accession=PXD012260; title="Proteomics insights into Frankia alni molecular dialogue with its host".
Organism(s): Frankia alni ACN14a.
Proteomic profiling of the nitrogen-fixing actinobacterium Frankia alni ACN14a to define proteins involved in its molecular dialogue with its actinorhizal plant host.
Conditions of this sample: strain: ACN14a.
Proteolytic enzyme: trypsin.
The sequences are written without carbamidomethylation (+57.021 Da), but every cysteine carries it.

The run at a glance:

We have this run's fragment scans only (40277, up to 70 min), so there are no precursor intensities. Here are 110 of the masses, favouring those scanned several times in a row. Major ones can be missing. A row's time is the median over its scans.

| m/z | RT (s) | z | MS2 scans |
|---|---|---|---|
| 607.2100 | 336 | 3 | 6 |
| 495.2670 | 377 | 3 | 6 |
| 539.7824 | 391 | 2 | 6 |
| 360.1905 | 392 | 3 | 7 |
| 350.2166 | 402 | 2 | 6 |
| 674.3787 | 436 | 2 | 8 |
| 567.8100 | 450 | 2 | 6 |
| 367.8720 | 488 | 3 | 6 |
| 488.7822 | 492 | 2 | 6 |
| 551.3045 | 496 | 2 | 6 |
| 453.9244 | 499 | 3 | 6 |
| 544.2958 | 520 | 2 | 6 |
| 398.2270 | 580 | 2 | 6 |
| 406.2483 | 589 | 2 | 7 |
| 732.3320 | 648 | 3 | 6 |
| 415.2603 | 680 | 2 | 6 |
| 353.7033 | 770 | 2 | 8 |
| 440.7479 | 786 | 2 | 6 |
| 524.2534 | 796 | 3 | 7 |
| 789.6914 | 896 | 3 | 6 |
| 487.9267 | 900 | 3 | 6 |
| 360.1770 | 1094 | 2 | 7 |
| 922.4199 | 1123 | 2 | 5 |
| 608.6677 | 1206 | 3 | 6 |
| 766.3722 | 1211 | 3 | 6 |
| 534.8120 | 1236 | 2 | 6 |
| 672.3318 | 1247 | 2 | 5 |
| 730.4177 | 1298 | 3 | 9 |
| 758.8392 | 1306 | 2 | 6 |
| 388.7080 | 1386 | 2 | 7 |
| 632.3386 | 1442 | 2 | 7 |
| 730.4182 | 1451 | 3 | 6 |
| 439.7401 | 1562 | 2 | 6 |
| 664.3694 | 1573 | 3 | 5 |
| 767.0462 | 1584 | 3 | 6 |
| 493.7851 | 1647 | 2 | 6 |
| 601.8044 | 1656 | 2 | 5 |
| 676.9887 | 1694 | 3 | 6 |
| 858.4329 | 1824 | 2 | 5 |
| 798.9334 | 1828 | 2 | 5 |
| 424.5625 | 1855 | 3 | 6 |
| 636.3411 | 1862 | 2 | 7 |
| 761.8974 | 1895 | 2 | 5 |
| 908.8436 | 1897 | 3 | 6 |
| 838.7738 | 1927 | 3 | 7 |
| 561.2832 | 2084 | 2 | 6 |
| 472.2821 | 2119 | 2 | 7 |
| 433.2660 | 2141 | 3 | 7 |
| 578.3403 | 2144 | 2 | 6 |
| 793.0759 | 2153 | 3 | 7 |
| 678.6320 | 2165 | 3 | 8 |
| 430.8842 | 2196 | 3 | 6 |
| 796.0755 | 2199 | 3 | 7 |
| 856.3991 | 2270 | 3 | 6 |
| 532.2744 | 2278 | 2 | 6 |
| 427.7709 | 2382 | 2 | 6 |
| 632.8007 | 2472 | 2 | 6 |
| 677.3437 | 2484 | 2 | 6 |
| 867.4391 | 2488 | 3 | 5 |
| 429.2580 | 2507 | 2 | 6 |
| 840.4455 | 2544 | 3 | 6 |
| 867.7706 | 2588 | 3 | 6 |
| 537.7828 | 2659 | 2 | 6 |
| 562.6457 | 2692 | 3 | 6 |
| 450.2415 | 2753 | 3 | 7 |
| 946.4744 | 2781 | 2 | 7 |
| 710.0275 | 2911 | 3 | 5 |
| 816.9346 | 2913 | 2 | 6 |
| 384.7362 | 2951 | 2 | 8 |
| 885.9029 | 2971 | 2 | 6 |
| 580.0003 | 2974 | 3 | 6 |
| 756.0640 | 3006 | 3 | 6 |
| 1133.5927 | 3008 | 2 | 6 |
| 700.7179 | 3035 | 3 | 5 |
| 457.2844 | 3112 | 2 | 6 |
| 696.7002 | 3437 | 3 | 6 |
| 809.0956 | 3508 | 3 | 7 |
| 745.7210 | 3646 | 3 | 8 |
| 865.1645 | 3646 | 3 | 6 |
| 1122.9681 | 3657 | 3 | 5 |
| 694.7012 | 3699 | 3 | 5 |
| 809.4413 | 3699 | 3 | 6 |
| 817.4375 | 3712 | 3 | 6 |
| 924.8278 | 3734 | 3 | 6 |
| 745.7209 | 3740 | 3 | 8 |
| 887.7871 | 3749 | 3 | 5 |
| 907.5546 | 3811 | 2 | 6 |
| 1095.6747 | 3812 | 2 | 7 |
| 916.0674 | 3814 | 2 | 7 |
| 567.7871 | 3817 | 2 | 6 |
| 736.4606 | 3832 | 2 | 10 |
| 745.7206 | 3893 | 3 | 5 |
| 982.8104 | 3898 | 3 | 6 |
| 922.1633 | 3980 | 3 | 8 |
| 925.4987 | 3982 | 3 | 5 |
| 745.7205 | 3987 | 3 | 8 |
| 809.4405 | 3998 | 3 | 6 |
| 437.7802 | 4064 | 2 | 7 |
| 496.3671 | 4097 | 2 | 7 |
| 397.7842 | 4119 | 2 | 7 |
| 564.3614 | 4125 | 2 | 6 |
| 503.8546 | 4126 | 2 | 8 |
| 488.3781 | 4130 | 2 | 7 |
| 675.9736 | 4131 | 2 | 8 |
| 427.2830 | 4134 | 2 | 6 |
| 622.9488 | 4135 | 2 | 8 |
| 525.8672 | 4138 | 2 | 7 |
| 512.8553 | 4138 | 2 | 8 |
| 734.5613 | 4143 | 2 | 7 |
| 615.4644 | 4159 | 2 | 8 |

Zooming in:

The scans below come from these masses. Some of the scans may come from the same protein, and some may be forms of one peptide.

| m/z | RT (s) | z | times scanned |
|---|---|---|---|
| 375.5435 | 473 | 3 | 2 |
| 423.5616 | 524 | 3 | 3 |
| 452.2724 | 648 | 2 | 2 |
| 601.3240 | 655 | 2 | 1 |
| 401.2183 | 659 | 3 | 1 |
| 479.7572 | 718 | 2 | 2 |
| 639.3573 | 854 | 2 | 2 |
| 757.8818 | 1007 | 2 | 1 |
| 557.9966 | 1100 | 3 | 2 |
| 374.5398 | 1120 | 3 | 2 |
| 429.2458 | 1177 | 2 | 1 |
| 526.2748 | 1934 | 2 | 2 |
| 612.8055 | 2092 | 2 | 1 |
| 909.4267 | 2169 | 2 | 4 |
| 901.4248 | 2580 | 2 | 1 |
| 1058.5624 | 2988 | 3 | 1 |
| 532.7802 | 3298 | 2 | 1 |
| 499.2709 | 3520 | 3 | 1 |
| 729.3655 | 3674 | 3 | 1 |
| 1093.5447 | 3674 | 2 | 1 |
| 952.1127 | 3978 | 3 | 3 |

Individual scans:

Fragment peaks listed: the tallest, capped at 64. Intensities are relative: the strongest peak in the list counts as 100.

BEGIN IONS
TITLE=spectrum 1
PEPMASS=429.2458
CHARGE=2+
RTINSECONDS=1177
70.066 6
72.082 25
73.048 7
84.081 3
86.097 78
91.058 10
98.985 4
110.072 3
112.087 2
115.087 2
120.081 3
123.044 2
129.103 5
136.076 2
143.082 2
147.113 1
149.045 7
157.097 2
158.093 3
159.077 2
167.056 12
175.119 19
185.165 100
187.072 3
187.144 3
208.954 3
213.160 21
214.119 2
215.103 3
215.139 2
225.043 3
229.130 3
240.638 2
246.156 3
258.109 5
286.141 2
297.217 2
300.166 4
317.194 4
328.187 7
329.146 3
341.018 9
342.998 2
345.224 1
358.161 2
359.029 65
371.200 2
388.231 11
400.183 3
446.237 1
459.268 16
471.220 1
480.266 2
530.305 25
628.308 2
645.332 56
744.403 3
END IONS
Interpretation: LVDAAAAAR
P(correct): 99%
Not ruled out: none in contention
Annotated peaks:
| m/z | ion |
|---|---|
| 72.082 | imm(V) |
| 86.097 | imm(L/I) |
| 112.087 | imm(R-NH3) |
| 115.087 | int(AA-CO) |
| 143.082 | int(AA) |
| 158.093 | y1-NH3 |
| 159.077 | int(DA-CO) |
| 175.119 | y1 |
| 185.165 | a2 |
| 187.072 | int(DA) |
| 213.160 | b2 |
| 214.119 | int(AAA) |
| 215.103 | int(VD) |
| 229.130 | y2-NH3 |
| 246.156 | y2 |
| 258.109 | int(DAA) |
| 286.141 | int(VDA) |
| 300.166 | y3-NH3 |
| 317.194 | y3 |
| 328.187 | b3 |
| 329.146 | int(DAAA) |
| 371.200 | y4-NH3 |
| 388.231 | y4 |
| 459.268 | y5 |
| 530.305 | y6 |
| 628.308 | y7-NH3 |
| 645.332 | y7 |
| 744.403 | y8 |

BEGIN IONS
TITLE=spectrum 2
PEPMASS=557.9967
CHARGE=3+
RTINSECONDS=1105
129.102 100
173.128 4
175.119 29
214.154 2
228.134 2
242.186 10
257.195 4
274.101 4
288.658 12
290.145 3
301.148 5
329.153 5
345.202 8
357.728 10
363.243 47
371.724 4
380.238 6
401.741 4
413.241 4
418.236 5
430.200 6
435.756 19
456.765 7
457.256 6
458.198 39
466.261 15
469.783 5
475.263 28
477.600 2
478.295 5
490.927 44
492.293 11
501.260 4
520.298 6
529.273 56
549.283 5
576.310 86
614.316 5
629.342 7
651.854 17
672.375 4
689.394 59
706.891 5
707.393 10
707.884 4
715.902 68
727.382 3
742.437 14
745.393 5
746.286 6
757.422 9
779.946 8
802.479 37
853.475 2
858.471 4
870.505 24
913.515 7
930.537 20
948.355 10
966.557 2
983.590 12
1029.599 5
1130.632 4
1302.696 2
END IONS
Interpretation: unidentified

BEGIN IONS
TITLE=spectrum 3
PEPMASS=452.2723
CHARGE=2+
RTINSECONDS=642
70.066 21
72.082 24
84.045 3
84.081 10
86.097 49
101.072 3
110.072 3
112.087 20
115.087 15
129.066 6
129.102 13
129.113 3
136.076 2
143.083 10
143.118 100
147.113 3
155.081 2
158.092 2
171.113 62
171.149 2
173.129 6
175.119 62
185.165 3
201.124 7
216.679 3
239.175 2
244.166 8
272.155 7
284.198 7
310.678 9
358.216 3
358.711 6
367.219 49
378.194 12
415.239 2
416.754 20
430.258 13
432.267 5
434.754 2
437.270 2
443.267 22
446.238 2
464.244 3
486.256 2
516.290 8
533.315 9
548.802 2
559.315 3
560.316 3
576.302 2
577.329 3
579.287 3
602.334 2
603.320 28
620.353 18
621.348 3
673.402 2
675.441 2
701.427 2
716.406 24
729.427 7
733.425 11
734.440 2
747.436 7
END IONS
Interpretation: AVLSTTRR
P(correct): 99%
Not ruled out: none in contention
Annotated peaks:
| m/z | ion |
|---|---|
| 72.082 | imm(V) |
| 86.097 | imm(L/I) |
| 112.087 | imm(R-NH3) |
| 129.113 | imm(R) |
| 143.118 | a2 |
| 158.092 | y1-NH3 |
| 171.113 | b2 |
| 173.129 | int(LS-CO) |
| 175.119 | y1 |
| 201.124 | int(LS) |
| 284.198 | b3 |
| 310.678 | y5++ |
| 358.216 | y6-H2O++ |
| 358.711 | y6-NH3++ |
| 367.219 | y6++ |
| 415.239 | y3-NH3 |
| 416.754 | y7++ |
| 432.267 | y3 |
| 443.267 | parent-H2O++ |
| 446.238 | int(STTR) |
| 516.290 | y4-NH3 |
| 533.315 | y4 |
| 602.334 | y5-H2O |
| 603.320 | y5-NH3 |
| 620.353 | y5 |
| 701.427 | a7 |
| 716.406 | y6-NH3 |
| 729.427 | b7 |
| 733.425 | y6 |

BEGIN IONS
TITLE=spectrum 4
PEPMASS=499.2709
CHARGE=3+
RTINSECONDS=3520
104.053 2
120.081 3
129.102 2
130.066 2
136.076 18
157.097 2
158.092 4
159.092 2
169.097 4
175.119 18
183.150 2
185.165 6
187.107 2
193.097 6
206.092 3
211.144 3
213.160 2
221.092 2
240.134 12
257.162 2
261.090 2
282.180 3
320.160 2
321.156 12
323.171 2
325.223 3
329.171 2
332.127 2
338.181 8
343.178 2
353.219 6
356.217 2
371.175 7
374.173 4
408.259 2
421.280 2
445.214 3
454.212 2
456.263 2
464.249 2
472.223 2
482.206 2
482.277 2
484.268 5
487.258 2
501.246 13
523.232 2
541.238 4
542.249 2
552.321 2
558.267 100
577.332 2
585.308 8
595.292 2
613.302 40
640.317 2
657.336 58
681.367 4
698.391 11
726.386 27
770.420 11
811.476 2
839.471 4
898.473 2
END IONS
Interpretation: LPAAMELLVGYYR
P(correct): 99%
Not ruled out: none in contention
Annotated peaks:
| m/z | ion |
|---|---|
| 104.053 | imm(M) |
| 129.102 | int(VG-CO) |
| 136.076 | imm(Y) |
| 157.097 | int(VG) |
| 158.092 | y1-NH3 |
| 169.097 | int(PA) |
| 175.119 | y1 |
| 183.150 | a2 |
| 185.165 | int(LV-CO) |
| 193.097 | int(GY-CO) |
| 211.144 | b2 |
| 213.160 | int(LV) |
| 221.092 | int(GY) |
| 240.134 | int(PAA) |
| 261.090 | int(ME) |
| 282.180 | b3 |
| 320.160 | int(VGY) |
| 321.156 | y2-NH3 |
| 325.223 | a4 |
| 329.171 | y5++ |
| 332.127 | int(AME) |
| 338.181 | y2 |
| 353.219 | b4 |
| 356.217 | int(ELL) |
| 371.175 | int(PAAM) |
| 374.173 | int(MEL) |
| 445.214 | int(AMEL) |
| 487.258 | int(MELL) |
| 501.246 | y3 |
| 541.238 | y4-NH3 |
| 558.267 | y4 |
| 585.308 | a6 |
| 595.292 | b6-H2O |
| 613.302 | b6 |
| 657.336 | y5 |
| 698.391 | a7 |
| 726.386 | b7 |
| 770.420 | y6 |
| 811.476 | a8 |
| 839.471 | b8 |

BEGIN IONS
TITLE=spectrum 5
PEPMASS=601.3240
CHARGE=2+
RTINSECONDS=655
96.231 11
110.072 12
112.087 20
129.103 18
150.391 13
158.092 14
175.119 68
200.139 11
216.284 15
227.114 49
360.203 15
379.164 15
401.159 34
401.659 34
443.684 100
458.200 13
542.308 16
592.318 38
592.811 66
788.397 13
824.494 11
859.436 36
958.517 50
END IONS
Interpretation: SRVAQLNSGNR
P(correct): 99%
Not ruled out: none in contention
Annotated peaks:
| m/z | ion |
|---|---|
| 112.087 | imm(R-NH3) |
| 158.092 | y1-NH3 |
| 175.119 | y1 |
| 227.114 | b2-NH3 |
| 542.308 | b5 |
| 592.318 | parent-H2O++ |
| 592.811 | parent-NH3++ |
| 788.397 | y7 |
| 859.436 | y8 |
| 958.517 | y9 |

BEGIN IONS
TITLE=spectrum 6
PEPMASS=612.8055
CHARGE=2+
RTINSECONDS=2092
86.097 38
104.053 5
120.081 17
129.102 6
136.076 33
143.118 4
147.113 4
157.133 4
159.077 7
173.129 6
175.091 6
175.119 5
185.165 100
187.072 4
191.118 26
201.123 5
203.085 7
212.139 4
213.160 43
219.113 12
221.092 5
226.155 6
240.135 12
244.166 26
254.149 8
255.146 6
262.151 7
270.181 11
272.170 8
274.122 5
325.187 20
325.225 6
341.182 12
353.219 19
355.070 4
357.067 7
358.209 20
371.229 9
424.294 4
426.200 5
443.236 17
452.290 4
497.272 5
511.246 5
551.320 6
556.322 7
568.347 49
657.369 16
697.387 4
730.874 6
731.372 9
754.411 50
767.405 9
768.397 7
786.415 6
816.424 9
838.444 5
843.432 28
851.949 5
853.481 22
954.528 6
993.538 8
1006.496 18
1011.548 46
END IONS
Interpretation: AFYGETIGNPR
P(correct): 99%
Not ruled out: none in contention
Annotated peaks:
| m/z | ion |
|---|---|
| 86.097 | imm(L/I) |
| 120.081 | imm(F) |
| 136.076 | imm(Y) |
| 175.119 | y1 |
| 191.118 | a2 |
| 219.113 | b2 |
| 255.146 | y2-NH3 |
| 272.170 | y2 |
| 443.236 | y4 |
| 556.322 | y5 |
| 657.369 | y6 |
| 768.397 | y7-H2O |
| 786.415 | y7 |
| 843.432 | y8 |
| 1006.496 | y9 |
Looks chimeric with: VLGTVGEPINPK, 2+, precursor 612.35. Ions: y1 147.113, b2 213.160, y2 244.166, b3 270.181, y3 358.209, b4 371.229, y5 568.347, y6 697.387, y7 754.411, y8 853.481, y9 954.528, y10 1011.548

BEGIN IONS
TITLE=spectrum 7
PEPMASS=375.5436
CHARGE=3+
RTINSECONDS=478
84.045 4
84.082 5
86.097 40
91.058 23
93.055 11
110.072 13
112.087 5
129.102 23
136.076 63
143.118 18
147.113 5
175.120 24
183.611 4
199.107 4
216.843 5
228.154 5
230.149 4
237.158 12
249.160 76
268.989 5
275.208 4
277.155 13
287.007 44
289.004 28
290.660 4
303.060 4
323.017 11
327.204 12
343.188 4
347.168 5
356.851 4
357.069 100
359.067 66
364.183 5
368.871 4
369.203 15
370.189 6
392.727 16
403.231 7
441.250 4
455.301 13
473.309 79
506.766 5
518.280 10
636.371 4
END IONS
Interpretation: no reliable match

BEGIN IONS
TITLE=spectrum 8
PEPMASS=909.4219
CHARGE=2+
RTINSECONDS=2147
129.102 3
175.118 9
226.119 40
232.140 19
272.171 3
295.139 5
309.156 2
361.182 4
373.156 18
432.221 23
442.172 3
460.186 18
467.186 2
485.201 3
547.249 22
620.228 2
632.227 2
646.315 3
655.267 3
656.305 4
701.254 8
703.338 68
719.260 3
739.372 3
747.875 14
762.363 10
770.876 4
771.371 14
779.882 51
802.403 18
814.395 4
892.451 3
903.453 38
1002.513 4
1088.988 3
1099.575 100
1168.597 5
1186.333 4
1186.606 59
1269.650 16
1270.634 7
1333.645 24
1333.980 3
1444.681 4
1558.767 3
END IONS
Interpretation: DGSPQM(+15.99)SPVTVGVDAEGR
P(correct): 99%
Not ruled out: none in contention
Annotated peaks:
| m/z | ion |
|---|---|
| 175.118 | y1 |
| 226.119 | int(PQ) |
| 232.140 | y2 |
| 361.182 | y3 |
| 373.156 | int(PQM(+15.99)) |
| 432.221 | y4 |
| 460.186 | int(SPQM(+15.99)) |
| 467.186 | b5-H2O |
| 485.201 | b5 |
| 547.249 | y5 |
| 632.227 | b6 |
| 646.315 | y6 |
| 655.267 | b7-CH4SO |
| 656.305 | int(PQM(+15.99)SPV) |
| 701.254 | b7-H2O |
| 703.338 | y7 |
| 719.260 | b7 |
| 770.876 | y15-H2O++ |
| 771.371 | y15-NH3++ |
| 779.882 | y15++ |
| 802.403 | y8 |
| 814.395 | y16-H2O++ |
| 903.453 | y9 |
| 1002.513 | y10 |
| 1099.575 | y11 |
| 1168.597 | y12-H2O |
| 1186.606 | y12 |
| 1269.650 | y13-CH4SO |
| 1333.645 | y13 |
| 1444.681 | y14-NH3 |
| 1558.767 | y15 |

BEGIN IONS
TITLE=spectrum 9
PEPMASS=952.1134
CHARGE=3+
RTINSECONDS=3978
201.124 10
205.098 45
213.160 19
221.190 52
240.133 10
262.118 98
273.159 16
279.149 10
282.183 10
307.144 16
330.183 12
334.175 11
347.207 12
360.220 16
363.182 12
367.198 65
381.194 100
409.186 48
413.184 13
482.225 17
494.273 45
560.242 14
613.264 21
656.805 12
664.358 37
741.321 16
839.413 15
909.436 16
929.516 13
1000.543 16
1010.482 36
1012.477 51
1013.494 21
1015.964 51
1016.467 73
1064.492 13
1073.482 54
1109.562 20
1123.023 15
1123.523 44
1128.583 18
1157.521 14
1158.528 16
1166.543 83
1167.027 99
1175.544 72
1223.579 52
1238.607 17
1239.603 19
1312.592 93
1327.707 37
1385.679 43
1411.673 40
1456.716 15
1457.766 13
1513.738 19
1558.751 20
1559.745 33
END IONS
Interpretation: none found
A peptide near this m/z would explain some peaks: GFGFISVDGGGSDVFVHYSAIQMDGYK, 3+, precursor 951.78. Ions: b2 205.098, b3 262.118, y3 367.198, b4 409.186, y4 482.225, y5 613.264, y6 741.321, y9 1012.477, y10 1175.544, y11 1312.592, y12 1411.673

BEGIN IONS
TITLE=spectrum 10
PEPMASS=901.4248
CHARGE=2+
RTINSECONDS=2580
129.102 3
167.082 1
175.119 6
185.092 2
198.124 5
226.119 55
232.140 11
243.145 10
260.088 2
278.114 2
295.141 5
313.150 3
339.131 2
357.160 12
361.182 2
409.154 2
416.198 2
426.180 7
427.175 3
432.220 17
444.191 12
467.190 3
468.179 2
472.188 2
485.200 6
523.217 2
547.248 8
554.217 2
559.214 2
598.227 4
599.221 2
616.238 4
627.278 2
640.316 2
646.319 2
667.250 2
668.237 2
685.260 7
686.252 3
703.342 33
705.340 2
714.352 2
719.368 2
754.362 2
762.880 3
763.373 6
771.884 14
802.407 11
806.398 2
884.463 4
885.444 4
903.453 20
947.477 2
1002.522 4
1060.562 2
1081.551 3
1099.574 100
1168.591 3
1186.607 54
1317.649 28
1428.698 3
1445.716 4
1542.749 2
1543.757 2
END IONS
Relative to scan 8, the neutral mass is about 15.99 Da lighter. Shared peaks include scan 8's y5, y6, y7, y8, y9, y10, y11 and y12. Shifted by that mass, divided by the ion's charge: scan 8's b6 to 616.238, y13 to 1317.649, y15 to 1542.749, y15++ to 771.884.
Interpretation: DGSPQMSPVTVGVDAEGR
P(correct): 99%
Not ruled out: none in contention
Annotated peaks:
| m/z | ion |
|---|---|
| 167.082 | int(SP-H2O) |
| 175.119 | y1 |
| 185.092 | int(SP) |
| 198.124 | int(PQ-CO) |
| 226.119 | int(PQ) |
| 232.140 | y2 |
| 260.088 | b3 |
| 295.141 | int(SPQ-H2O) |
| 313.150 | int(SPQ) |
| 339.131 | b4-H2O |
| 357.160 | int(PQM) |
| 361.182 | y3 |
| 432.220 | y4 |
| 444.191 | int(SPQM) |
| 467.190 | b5-H2O |
| 485.200 | b5 |
| 547.248 | y5 |
| 598.227 | b6-H2O |
| 616.238 | b6 |
| 640.316 | int(PQMSPV) |
| 646.319 | y6 |
| 685.260 | b7-H2O |
| 686.252 | b7-NH3 |
| 703.342 | y7 |
| 714.352 | y14-H2O++ |
| 762.880 | y15-H2O++ |
| 763.373 | y15-NH3++ |
| 771.884 | y15++ |
| 802.407 | y8 |
| 806.398 | y16-H2O++ |
| 885.444 | y9-H2O |
| 903.453 | y9 |
| 1002.522 | y10 |
| 1099.574 | y11 |
| 1168.591 | y12-H2O |
| 1186.607 | y12 |
| 1317.649 | y13 |
| 1445.716 | y14 |
| 1542.749 | y15 |
| 1543.757 | y15 M+1 |

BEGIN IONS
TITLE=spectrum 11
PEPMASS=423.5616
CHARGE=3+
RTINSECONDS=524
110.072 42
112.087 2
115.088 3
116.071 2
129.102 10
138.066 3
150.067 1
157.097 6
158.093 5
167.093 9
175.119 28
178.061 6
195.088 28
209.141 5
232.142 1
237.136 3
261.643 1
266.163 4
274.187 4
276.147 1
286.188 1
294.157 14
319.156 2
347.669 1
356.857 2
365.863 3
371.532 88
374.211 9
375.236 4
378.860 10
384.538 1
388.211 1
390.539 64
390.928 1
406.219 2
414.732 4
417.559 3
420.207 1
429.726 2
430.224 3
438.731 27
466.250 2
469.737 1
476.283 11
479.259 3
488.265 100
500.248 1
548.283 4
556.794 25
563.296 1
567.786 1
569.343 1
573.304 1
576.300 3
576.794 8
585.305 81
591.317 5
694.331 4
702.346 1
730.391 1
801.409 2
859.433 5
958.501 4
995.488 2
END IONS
Interpretation: VGHVERDTTVR
P(correct): 99%
Not ruled out: none in contention
Annotated peaks:
| m/z | ion |
|---|---|
| 110.072 | imm(H) |
| 112.087 | imm(R-NH3) |
| 129.102 | a2 |
| 157.097 | b2 |
| 158.093 | y1-NH3 |
| 167.093 | int(GH-CO) |
| 175.119 | y1 |
| 195.088 | int(GH) |
| 209.141 | int(HV-CO) |
| 237.136 | int(HV) |
| 266.163 | a3 |
| 274.187 | y2 |
| 276.147 | b3-H2O |
| 294.157 | b3 |
| 371.532 | y9+++ |
| 374.211 | y6++ |
| 375.236 | y3 |
| 390.539 | y10+++ |
| 417.559 | parent-H2O+++ |
| 429.726 | y7-H2O++ |
| 438.731 | y7++ |
| 476.283 | y4 |
| 479.259 | y8-H2O++ |
| 488.265 | y8++ |
| 500.248 | int(VERD) |
| 548.283 | y9-NH3++ |
| 556.794 | y9++ |
| 573.304 | y5-H2O |
| 576.300 | y10-H2O++ |
| 576.794 | y10-NH3++ |
| 585.305 | y10++ |
| 730.391 | y6-NH3 |
| 859.433 | y7-NH3 |
| 958.501 | y8-NH3 |
| 995.488 | b9 |

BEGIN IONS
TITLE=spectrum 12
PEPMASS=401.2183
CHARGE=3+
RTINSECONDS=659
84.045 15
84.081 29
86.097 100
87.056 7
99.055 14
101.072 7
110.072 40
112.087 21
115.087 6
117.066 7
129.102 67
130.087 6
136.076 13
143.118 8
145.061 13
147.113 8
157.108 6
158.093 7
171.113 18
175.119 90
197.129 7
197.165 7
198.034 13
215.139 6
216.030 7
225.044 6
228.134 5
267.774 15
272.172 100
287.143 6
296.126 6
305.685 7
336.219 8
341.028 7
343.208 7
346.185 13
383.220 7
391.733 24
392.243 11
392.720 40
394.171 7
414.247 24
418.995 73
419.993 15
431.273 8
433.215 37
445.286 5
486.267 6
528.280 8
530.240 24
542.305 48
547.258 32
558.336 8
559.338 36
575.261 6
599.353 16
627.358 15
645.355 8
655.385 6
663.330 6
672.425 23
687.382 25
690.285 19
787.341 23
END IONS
Interpretation: SRVAQLNSGNR
P(correct): 99%
Not ruled out: none in contention
Annotated peaks:
| m/z | ion |
|---|---|
| 84.045 | imm(Q-NH3) |
| 86.097 | imm(L/I) |
| 87.056 | imm(N) |
| 101.072 | imm(Q) |
| 112.087 | imm(R-NH3) |
| 157.108 | y1-H2O |
| 158.093 | y1-NH3 |
| 175.119 | y1 |
| 343.208 | b3 |
| 346.185 | y3 |
| 414.247 | b4 |
| 433.215 | y4 |
| 542.305 | b5 |
| 547.258 | y5 |
| 655.385 | b6 |

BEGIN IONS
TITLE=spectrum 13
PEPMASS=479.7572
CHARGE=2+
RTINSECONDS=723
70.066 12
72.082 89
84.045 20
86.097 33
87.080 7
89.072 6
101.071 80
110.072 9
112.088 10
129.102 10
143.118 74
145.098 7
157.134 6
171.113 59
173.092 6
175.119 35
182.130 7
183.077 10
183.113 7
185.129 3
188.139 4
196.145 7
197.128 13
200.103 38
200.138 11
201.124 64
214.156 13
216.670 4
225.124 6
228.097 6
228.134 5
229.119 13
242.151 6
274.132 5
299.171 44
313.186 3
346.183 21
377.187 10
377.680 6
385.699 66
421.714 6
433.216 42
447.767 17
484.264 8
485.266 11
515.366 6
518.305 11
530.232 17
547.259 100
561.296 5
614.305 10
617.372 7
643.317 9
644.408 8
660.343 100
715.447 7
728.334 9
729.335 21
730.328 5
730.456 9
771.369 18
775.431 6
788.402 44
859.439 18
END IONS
Relative to scan 12, this peptide measures about 243.13 Da lighter. Shared peaks include scan 12's y1, y3, y4 and y5. Moved by the same mass: scan 12's b4 to 171.113 (b2 here), b5 to 299.171 (b3 here).
Interpretation: VAQLNSGNR
P(correct): 99%
Not ruled out: none in contention
Annotated peaks:
| m/z | ion |
|---|---|
| 72.082 | imm(V) |
| 84.045 | imm(Q-NH3) |
| 86.097 | imm(L/I) |
| 101.071 | imm(Q) |
| 112.088 | imm(R-NH3) |
| 143.118 | a2 |
| 171.113 | b2 |
| 175.119 | y1 |
| 200.103 | int(AQ) |
| 200.138 | int(LN-CO) |
| 214.156 | int(QL-CO) |
| 228.134 | int(LN) |
| 242.151 | int(QL) |
| 274.132 | y5++ |
| 299.171 | b3 |
| 313.186 | int(AQL) |
| 346.183 | y3 |
| 385.699 | y7-H2O++ |
| 421.714 | y8-NH3++ |
| 433.216 | y4 |
| 530.232 | y5-NH3 |
| 547.259 | y5 |
| 643.317 | y6-NH3 |
| 660.343 | y6 |
| 771.369 | y7-NH3 |
| 788.402 | y7 |
| 859.439 | y8 |

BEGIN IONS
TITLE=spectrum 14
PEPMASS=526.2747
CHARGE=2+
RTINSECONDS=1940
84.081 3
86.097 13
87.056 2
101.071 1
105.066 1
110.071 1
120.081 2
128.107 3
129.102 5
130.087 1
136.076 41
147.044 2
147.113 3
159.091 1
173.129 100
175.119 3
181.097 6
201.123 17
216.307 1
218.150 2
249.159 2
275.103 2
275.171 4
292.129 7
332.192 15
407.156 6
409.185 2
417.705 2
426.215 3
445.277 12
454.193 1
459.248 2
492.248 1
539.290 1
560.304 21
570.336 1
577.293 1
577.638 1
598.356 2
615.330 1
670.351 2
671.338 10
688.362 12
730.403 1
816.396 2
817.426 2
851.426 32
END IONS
Interpretation: SIYQDIGGAK
P(correct): 99%
Not ruled out: none in contention
Annotated peaks:
| m/z | ion |
|---|---|
| 84.081 | imm(K-NH3) |
| 86.097 | imm(L/I) |
| 101.071 | imm(Q) |
| 129.102 | y1-H2O |
| 130.087 | y1-NH3 |
| 136.076 | imm(Y) |
| 147.113 | y1 |
| 173.129 | a2 |
| 201.123 | b2 |
| 218.150 | y2 |
| 275.171 | y3 |
| 292.129 | int(YQ) |
| 332.192 | y4 |
| 407.156 | int(YQD) |
| 417.705 | y8-NH3++ |
| 426.215 | y8++ |
| 445.277 | y5 |
| 492.248 | b4 |
| 560.304 | y6 |
| 670.351 | y7-H2O |
| 671.338 | y7-NH3 |
| 688.362 | y7 |
| 816.396 | b8-H2O |
| 851.426 | y8 |

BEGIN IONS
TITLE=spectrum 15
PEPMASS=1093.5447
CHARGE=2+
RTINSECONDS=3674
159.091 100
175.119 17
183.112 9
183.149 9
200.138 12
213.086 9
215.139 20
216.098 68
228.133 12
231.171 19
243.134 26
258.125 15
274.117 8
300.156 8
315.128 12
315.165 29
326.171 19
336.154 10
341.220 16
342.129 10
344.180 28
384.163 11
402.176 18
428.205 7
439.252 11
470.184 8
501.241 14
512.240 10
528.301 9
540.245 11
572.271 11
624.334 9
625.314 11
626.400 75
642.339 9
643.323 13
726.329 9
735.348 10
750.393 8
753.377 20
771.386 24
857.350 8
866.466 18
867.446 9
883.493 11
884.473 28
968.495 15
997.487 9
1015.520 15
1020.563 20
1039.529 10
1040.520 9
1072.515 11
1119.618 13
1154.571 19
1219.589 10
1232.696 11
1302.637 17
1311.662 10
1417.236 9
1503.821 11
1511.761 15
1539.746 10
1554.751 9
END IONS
Interpretation: LETLADQIMGFTYAWSQVI
P(correct): 99%
Not ruled out: none in contention
Annotated peaks:
| m/z | ion |
|---|---|
| 159.091 | imm(W) |
| 200.138 | int(QV-CO) |
| 215.139 | a2 |
| 216.098 | int(SQ) |
| 228.133 | int(QV) |
| 231.171 | y2 |
| 243.134 | b2 |
| 258.125 | int(AW) |
| 274.117 | int(WS) |
| 300.156 | int(LAD) |
| 315.128 | int(ADQ) |
| 315.165 | int(SQV) |
| 326.171 | b3-H2O |
| 336.154 | int(TYA) |
| 341.220 | y3-H2O |
| 344.180 | b3 |
| 402.176 | int(WSQ) |
| 439.252 | b4-H2O |
| 501.241 | int(WSQV) |
| 528.301 | b5 |
| 625.314 | b6-H2O |
| 643.323 | b6 |
| 753.377 | b7-H2O |
| 771.386 | b7 |
| 866.466 | b8-H2O |
| 867.446 | b8-NH3 |
| 884.473 | b8 |
| 997.487 | b9-H2O |
| 1015.520 | b9 |
| 1072.515 | b10 |
| 1154.571 | y10-NH3 |
| 1219.589 | b11 |
| 1302.637 | y11 |
| 1554.751 | b14 |

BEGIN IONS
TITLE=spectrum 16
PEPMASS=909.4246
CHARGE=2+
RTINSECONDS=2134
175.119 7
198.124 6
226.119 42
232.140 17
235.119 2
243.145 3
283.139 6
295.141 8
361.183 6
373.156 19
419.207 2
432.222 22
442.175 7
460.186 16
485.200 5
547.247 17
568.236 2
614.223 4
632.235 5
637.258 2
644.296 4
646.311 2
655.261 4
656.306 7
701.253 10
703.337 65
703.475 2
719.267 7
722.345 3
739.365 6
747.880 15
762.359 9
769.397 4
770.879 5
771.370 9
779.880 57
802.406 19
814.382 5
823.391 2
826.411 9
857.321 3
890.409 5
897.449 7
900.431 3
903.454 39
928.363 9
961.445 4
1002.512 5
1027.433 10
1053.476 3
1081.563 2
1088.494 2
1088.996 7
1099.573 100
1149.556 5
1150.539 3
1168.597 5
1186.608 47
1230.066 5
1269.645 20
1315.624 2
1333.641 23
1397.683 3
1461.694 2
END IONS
The same precursor as scan 8 and at about the same time. Recurring here: that scan's y7, y8, y9, y10, y11, y12, y13 and y15++.
Interpretation: DGSPQM(+15.99)SPVTVGVDAEGR
P(correct): 99%
Not ruled out: none in contention
Annotated peaks:
| m/z | ion |
|---|---|
| 175.119 | y1 |
| 198.124 | int(PQ-CO) |
| 226.119 | int(PQ) |
| 232.140 | y2 |
| 361.183 | y3 |
| 373.156 | int(PQM(+15.99)) |
| 432.222 | y4 |
| 460.186 | int(SPQM(+15.99)) |
| 485.200 | b5 |
| 547.247 | y5 |
| 568.236 | b6-CH4SO |
| 614.223 | b6-H2O |
| 632.235 | b6 |
| 646.311 | y6 |
| 656.306 | int(PQM(+15.99)SPV) |
| 701.253 | b7-H2O |
| 703.337 | y7 |
| 719.267 | b7 |
| 722.345 | y14-H2O++ |
| 747.880 | y15-CH4SO++ |
| 770.879 | y15-H2O++ |
| 771.370 | y15-NH3++ |
| 779.880 | y15++ |
| 802.406 | y8 |
| 823.391 | y16++ |
| 903.454 | y9 |
| 1002.512 | y10 |
| 1081.563 | y11-H2O |
| 1099.573 | y11 |
| 1168.597 | y12-H2O |
| 1186.608 | y12 |
| 1269.645 | y13-CH4SO |
| 1315.624 | y13-H2O |
| 1333.641 | y13 |
| 1461.694 | y14 |

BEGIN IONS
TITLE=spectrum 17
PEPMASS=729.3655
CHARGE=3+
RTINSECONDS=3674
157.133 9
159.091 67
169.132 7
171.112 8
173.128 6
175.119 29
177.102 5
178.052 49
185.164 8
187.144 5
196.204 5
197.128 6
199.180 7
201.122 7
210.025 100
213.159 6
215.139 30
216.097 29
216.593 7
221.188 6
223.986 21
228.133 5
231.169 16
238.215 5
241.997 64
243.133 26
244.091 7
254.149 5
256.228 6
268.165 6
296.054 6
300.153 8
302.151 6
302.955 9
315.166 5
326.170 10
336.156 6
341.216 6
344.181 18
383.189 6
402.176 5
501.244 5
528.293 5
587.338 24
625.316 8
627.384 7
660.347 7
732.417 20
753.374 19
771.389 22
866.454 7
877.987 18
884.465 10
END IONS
The same neutral mass as scan 15, in a different charge state and at about the same time. The peaks in common include that scan's b2, b3, b5, b7, b8 and y2.
Interpretation: LETLADQIMGFTYAWSQVI
P(correct): 90%
Not ruled out: none in contention
Annotated peaks:
| m/z | ion |
|---|---|
| 159.091 | imm(W) |
| 213.159 | y2-H2O |
| 215.139 | a2 |
| 231.169 | y2 |
| 243.133 | b2 |
| 300.153 | int(LAD) |
| 302.151 | int(IMG) |
| 315.166 | int(SQV) |
| 326.170 | b3-H2O |
| 336.156 | int(TYA) |
| 341.216 | y3-H2O |
| 344.181 | b3 |
| 402.176 | int(WSQ) |
| 501.244 | int(WSQV) |
| 528.293 | b5 |
| 625.316 | b6-H2O |
| 753.374 | b7-H2O |
| 771.389 | b7 |
| 866.454 | y7 |
| 884.465 | b8 |

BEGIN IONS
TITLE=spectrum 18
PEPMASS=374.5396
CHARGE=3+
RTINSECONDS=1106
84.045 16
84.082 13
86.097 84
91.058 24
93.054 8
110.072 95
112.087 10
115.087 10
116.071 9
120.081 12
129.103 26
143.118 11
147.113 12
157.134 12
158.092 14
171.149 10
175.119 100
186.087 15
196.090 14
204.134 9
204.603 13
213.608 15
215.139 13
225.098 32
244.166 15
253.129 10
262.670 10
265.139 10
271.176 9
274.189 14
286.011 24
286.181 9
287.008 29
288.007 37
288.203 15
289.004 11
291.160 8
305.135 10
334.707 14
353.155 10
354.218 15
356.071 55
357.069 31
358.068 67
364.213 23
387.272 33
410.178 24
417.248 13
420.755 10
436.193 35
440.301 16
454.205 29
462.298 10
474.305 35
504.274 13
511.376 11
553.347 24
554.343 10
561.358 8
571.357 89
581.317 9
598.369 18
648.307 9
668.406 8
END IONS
Interpretation: HSQTPPSVLR
P(correct): 99%
Not ruled out: none in contention
Annotated peaks:
| m/z | ion |
|---|---|
| 84.045 | imm(Q-NH3) |
| 86.097 | imm(L/I) |
| 110.072 | imm(H) |
| 112.087 | imm(R-NH3) |
| 158.092 | y1-NH3 |
| 175.119 | y1 |
| 225.098 | b2 |
| 271.176 | y2-NH3 |
| 286.181 | y5++ |
| 288.203 | y2 |
| 334.707 | y6++ |
| 353.155 | b3 |
| 387.272 | y3 |
| 436.193 | b4-H2O |
| 454.205 | b4 |
| 474.305 | y4 |
| 553.347 | y5-H2O |
| 571.357 | y5 |
| 648.307 | b6 |
| 668.406 | y6 |

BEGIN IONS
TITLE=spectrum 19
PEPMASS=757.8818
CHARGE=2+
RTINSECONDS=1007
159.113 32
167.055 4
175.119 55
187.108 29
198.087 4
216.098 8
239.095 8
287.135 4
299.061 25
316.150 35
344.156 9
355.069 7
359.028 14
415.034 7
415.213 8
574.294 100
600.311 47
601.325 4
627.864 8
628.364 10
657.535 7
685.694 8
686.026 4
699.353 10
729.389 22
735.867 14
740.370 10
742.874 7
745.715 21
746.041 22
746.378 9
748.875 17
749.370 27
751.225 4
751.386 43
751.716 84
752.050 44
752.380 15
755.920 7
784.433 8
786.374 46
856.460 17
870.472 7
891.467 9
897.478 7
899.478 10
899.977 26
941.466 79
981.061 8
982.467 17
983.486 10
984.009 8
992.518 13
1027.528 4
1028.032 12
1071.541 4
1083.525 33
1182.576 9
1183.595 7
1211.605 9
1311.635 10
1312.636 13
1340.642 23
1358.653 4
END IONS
Interpretation: SVEVTGRPDAAQER
P(correct): 99%
Not ruled out: none in contention
Annotated peaks:
| m/z | ion |
|---|---|
| 159.113 | a2 |
| 175.119 | y1 |
| 187.108 | b2 |
| 287.135 | y2-NH3 |
| 316.150 | b3 |
| 574.294 | y5 |
| 600.311 | y11++ |
| 729.389 | b7 |
| 748.875 | parent-H2O++ |
| 749.370 | parent-NH3++ |
| 786.374 | y7 |
| 941.466 | b9 |
| 982.467 | y9-NH3 |
| 1182.576 | y11-NH3 |
| 1211.605 | b12 |
| 1311.635 | y12-NH3 |
| 1312.636 | y12-NH3 M+1 |
| 1340.642 | b13 |

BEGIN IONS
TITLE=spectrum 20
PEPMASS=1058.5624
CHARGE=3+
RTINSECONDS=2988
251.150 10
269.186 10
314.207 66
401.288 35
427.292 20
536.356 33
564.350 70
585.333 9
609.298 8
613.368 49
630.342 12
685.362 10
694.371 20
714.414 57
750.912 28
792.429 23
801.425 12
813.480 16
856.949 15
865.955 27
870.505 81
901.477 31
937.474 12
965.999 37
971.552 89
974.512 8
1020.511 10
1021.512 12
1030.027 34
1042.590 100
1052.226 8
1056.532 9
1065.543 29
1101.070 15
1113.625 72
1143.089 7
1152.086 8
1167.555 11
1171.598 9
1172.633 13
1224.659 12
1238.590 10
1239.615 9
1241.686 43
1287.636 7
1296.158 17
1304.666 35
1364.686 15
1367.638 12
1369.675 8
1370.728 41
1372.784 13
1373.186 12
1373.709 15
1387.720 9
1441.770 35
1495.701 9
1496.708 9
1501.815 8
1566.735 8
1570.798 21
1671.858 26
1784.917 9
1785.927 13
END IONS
Interpretation: SLIIHPATTTHSQLTEAEQAATGVTPDLIR with an M+2 precursor
P(correct): 99%
Not ruled out: none in contention
Annotated peaks:
| m/z | ion |
|---|---|
| 251.150 | int(IH) |
| 314.207 | b3 |
| 401.288 | y3 |
| 427.292 | b4 |
| 536.356 | a5 |
| 564.350 | b5 |
| 609.298 | int(PATTTH) |
| 613.368 | y5 |
| 630.342 | b12++ |
| 685.362 | b13-H2O++ |
| 694.371 | b13++ |
| 714.414 | y6 |
| 750.912 | b14++ |
| 792.429 | b15-H2O++ |
| 813.480 | y7 |
| 856.949 | b16-H2O++ |
| 865.955 | b16++ |
| 870.505 | y8 |
| 901.477 | b17++ |
| 965.999 | b18++ |
| 971.552 | y9 |
| 1021.512 | b19-NH3++ |
| 1030.027 | b19++ |
| 1042.590 | y10 |
| 1052.226 | parent-NH3+++ |
| 1056.532 | b20-H2O++ |
| 1065.543 | b20++ |
| 1101.070 | b21++ |
| 1113.625 | y11 |
| 1171.598 | b23-NH3++ |
| 1172.633 | b11 |
| 1224.659 | y12-NH3 |
| 1241.686 | y12 |
| 1296.158 | y25-NH3++ |
| 1304.666 | y25++ |
| 1364.686 | y26-NH3++ |
| 1370.728 | y13 |
| 1373.186 | y26++ |
| 1387.720 | b13 |
| 1441.770 | y14 |
| 1570.798 | y15 |
| 1671.858 | y16 |

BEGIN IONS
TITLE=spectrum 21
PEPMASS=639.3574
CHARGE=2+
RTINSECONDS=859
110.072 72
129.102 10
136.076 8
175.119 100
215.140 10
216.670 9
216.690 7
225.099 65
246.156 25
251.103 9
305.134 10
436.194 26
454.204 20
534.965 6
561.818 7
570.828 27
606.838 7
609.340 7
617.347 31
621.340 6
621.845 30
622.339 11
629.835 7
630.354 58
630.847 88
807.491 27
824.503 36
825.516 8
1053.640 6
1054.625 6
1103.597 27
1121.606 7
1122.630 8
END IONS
Compared with scan 18, this peptide measures about 156.10 Da heavier. The peaks in common include scan 18's b2, b4 and y1. Moved by the same mass: that scan's y6 to 824.503 (y7 here).
Interpretation: HSQTPPSVLRR
P(correct): 90%
Not ruled out: none in contention
Annotated peaks:
| m/z | ion |
|---|---|
| 110.072 | imm(H) |
| 175.119 | y1 |
| 225.099 | b2 |
| 436.194 | b4-H2O |
| 454.204 | b4 |
| 561.818 | y10-H2O++ |
| 570.828 | y10++ |
| 630.354 | parent-H2O++ |
| 630.847 | parent-NH3++ |
| 824.503 | y7 |
| 1103.597 | b10 |
| 1122.630 | y10-H2O |

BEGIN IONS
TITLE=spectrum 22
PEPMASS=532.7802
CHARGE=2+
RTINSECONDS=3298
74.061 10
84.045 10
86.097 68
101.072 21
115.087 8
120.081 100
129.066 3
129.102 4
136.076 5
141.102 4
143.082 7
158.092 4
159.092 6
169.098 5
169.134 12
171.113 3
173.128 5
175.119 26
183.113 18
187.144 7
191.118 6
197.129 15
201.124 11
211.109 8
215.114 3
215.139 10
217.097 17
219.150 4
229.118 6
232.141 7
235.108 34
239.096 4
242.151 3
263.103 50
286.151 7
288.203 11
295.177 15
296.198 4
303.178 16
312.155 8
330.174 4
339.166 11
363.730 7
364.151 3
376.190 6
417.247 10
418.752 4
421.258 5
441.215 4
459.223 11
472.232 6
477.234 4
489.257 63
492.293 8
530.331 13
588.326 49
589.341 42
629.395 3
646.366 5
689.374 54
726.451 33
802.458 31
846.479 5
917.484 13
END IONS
Interpretation: FDLTVWAGR
P(correct): 99%
Not ruled out: none in contention
Annotated peaks:
| m/z | ion |
|---|---|
| 74.061 | imm(T) |
| 86.097 | imm(L/I) |
| 101.072 | int(AG-CO) |
| 120.081 | imm(F) |
| 129.066 | int(AG) |
| 158.092 | y1-NH3 |
| 159.092 | imm(W) |
| 173.128 | int(TV-CO) |
| 175.119 | y1 |
| 183.113 | int(TV-H2O) |
| 187.144 | int(LT-CO) |
| 197.129 | int(LT-H2O) |
| 201.124 | int(TV) |
| 215.114 | y2-NH3 |
| 215.139 | int(LT) |
| 229.118 | int(DL) |
| 232.141 | y2 |
| 235.108 | a2 |
| 263.103 | b2 |
| 286.151 | y3-NH3 |
| 303.178 | y3 |
| 376.190 | b3 |
| 459.223 | b4-H2O |
| 472.232 | y4-NH3 |
| 477.234 | b4 |
| 489.257 | y4 |
| 588.326 | y5 |
| 689.374 | y6 |
| 802.458 | y7 |
| 917.484 | y8 |

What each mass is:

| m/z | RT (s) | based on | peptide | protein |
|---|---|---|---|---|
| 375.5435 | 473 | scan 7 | unknown | - |
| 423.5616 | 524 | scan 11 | VGHVERDTTVR | ATP/GTP-binding protein (Q0RCH6) |
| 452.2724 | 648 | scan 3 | AVLSTTRR | ATP/GTP-binding protein (Q0RCH6) |
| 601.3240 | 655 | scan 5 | SRVAQLNSGNR | Dioxygenase component, beta subunit (Q0RKB3) |
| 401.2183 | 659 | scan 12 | SRVAQLNSGNR | Dioxygenase component, beta subunit (Q0RKB3) |
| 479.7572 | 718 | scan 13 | VAQLNSGNR | Dioxygenase component, beta subunit (Q0RKB3) |
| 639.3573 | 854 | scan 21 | HSQTPPSVLRR | Dioxygenase component, beta subunit (Q0RKB3) |
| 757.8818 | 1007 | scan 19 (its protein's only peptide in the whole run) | SVEVTGRPDAAQER | Uncharacterized protein (Q0RMZ1) (rests on one peptide) |
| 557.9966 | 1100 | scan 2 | unknown | - |
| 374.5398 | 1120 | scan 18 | HSQTPPSVLR | Dioxygenase component, beta subunit (Q0RKB3) |
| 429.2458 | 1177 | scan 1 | LVDAAAAAR | ssuE |
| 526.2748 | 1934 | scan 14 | SIYQDIGGAK | glbN |
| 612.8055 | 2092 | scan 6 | AFYGETIGNPR | O-acetylhomoserine (Thiol)-lyase (O-acetylhomoserine sulfhydrylase) (OAH sulfhydrylase) (Homocysteine synthase) (Q0RHM2) |
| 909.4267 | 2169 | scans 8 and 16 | DGSPQM(+15.99)SPVTVGVDAEGR | ATP/GTP-binding protein (Q0RCH6) |
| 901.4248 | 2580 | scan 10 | DGSPQMSPVTVGVDAEGR | ATP/GTP-binding protein (Q0RCH6) |
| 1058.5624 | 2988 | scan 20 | SLIIHPATTTHSQLTEAEQAATGVTPDLIR with an M+2 precursor | O-acetylhomoserine (Thiol)-lyase (O-acetylhomoserine sulfhydrylase) (OAH sulfhydrylase) (Homocysteine synthase) (Q0RHM2) |
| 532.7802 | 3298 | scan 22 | FDLTVWAGR | Dioxygenase component, beta subunit (Q0RKB3) |
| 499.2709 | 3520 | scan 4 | LPAAMELLVGYYR | ATP/GTP-binding protein (Q0RCH6) |
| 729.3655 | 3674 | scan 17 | LETLADQIMGFTYAWSQVI | ssuE |
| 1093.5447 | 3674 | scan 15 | LETLADQIMGFTYAWSQVI | ssuE |
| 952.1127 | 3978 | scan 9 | unknown | - |

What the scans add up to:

- Scans 1, 15 and 17: 2 peptides of NADPH-dependent FMN reductase (Flavine mononucleotide reductase) (ssuE, Q0RE49). These scans cover residues 158-185 of its 185 residues.
- Scans 3, 4, 8, 10, 11 and 16: 4 peptides of ATP/GTP-binding protein (FRAAL6225, Q0RCH6). These scans cover residues 16-41, 53-63 and 87-99 of its 136 residues.
- Scans 5, 12, 13, 18, 21 and 22: 5 peptides of Dioxygenase component, beta subunit (FRAAL3401, Q0RKB3). These scans cover residues 82-103 and 131-139 of its 174 residues.
- Scans 6 and 20: 2 peptides of O-acetylhomoserine (Thiol)-lyase (O-acetylhomoserine sulfhydrylase) (OAH sulfhydrylase) (Homocysteine synthase) (FRAAL4362, Q0RHM2). These scans cover residues 152-162 and 377-406 of its 430 residues.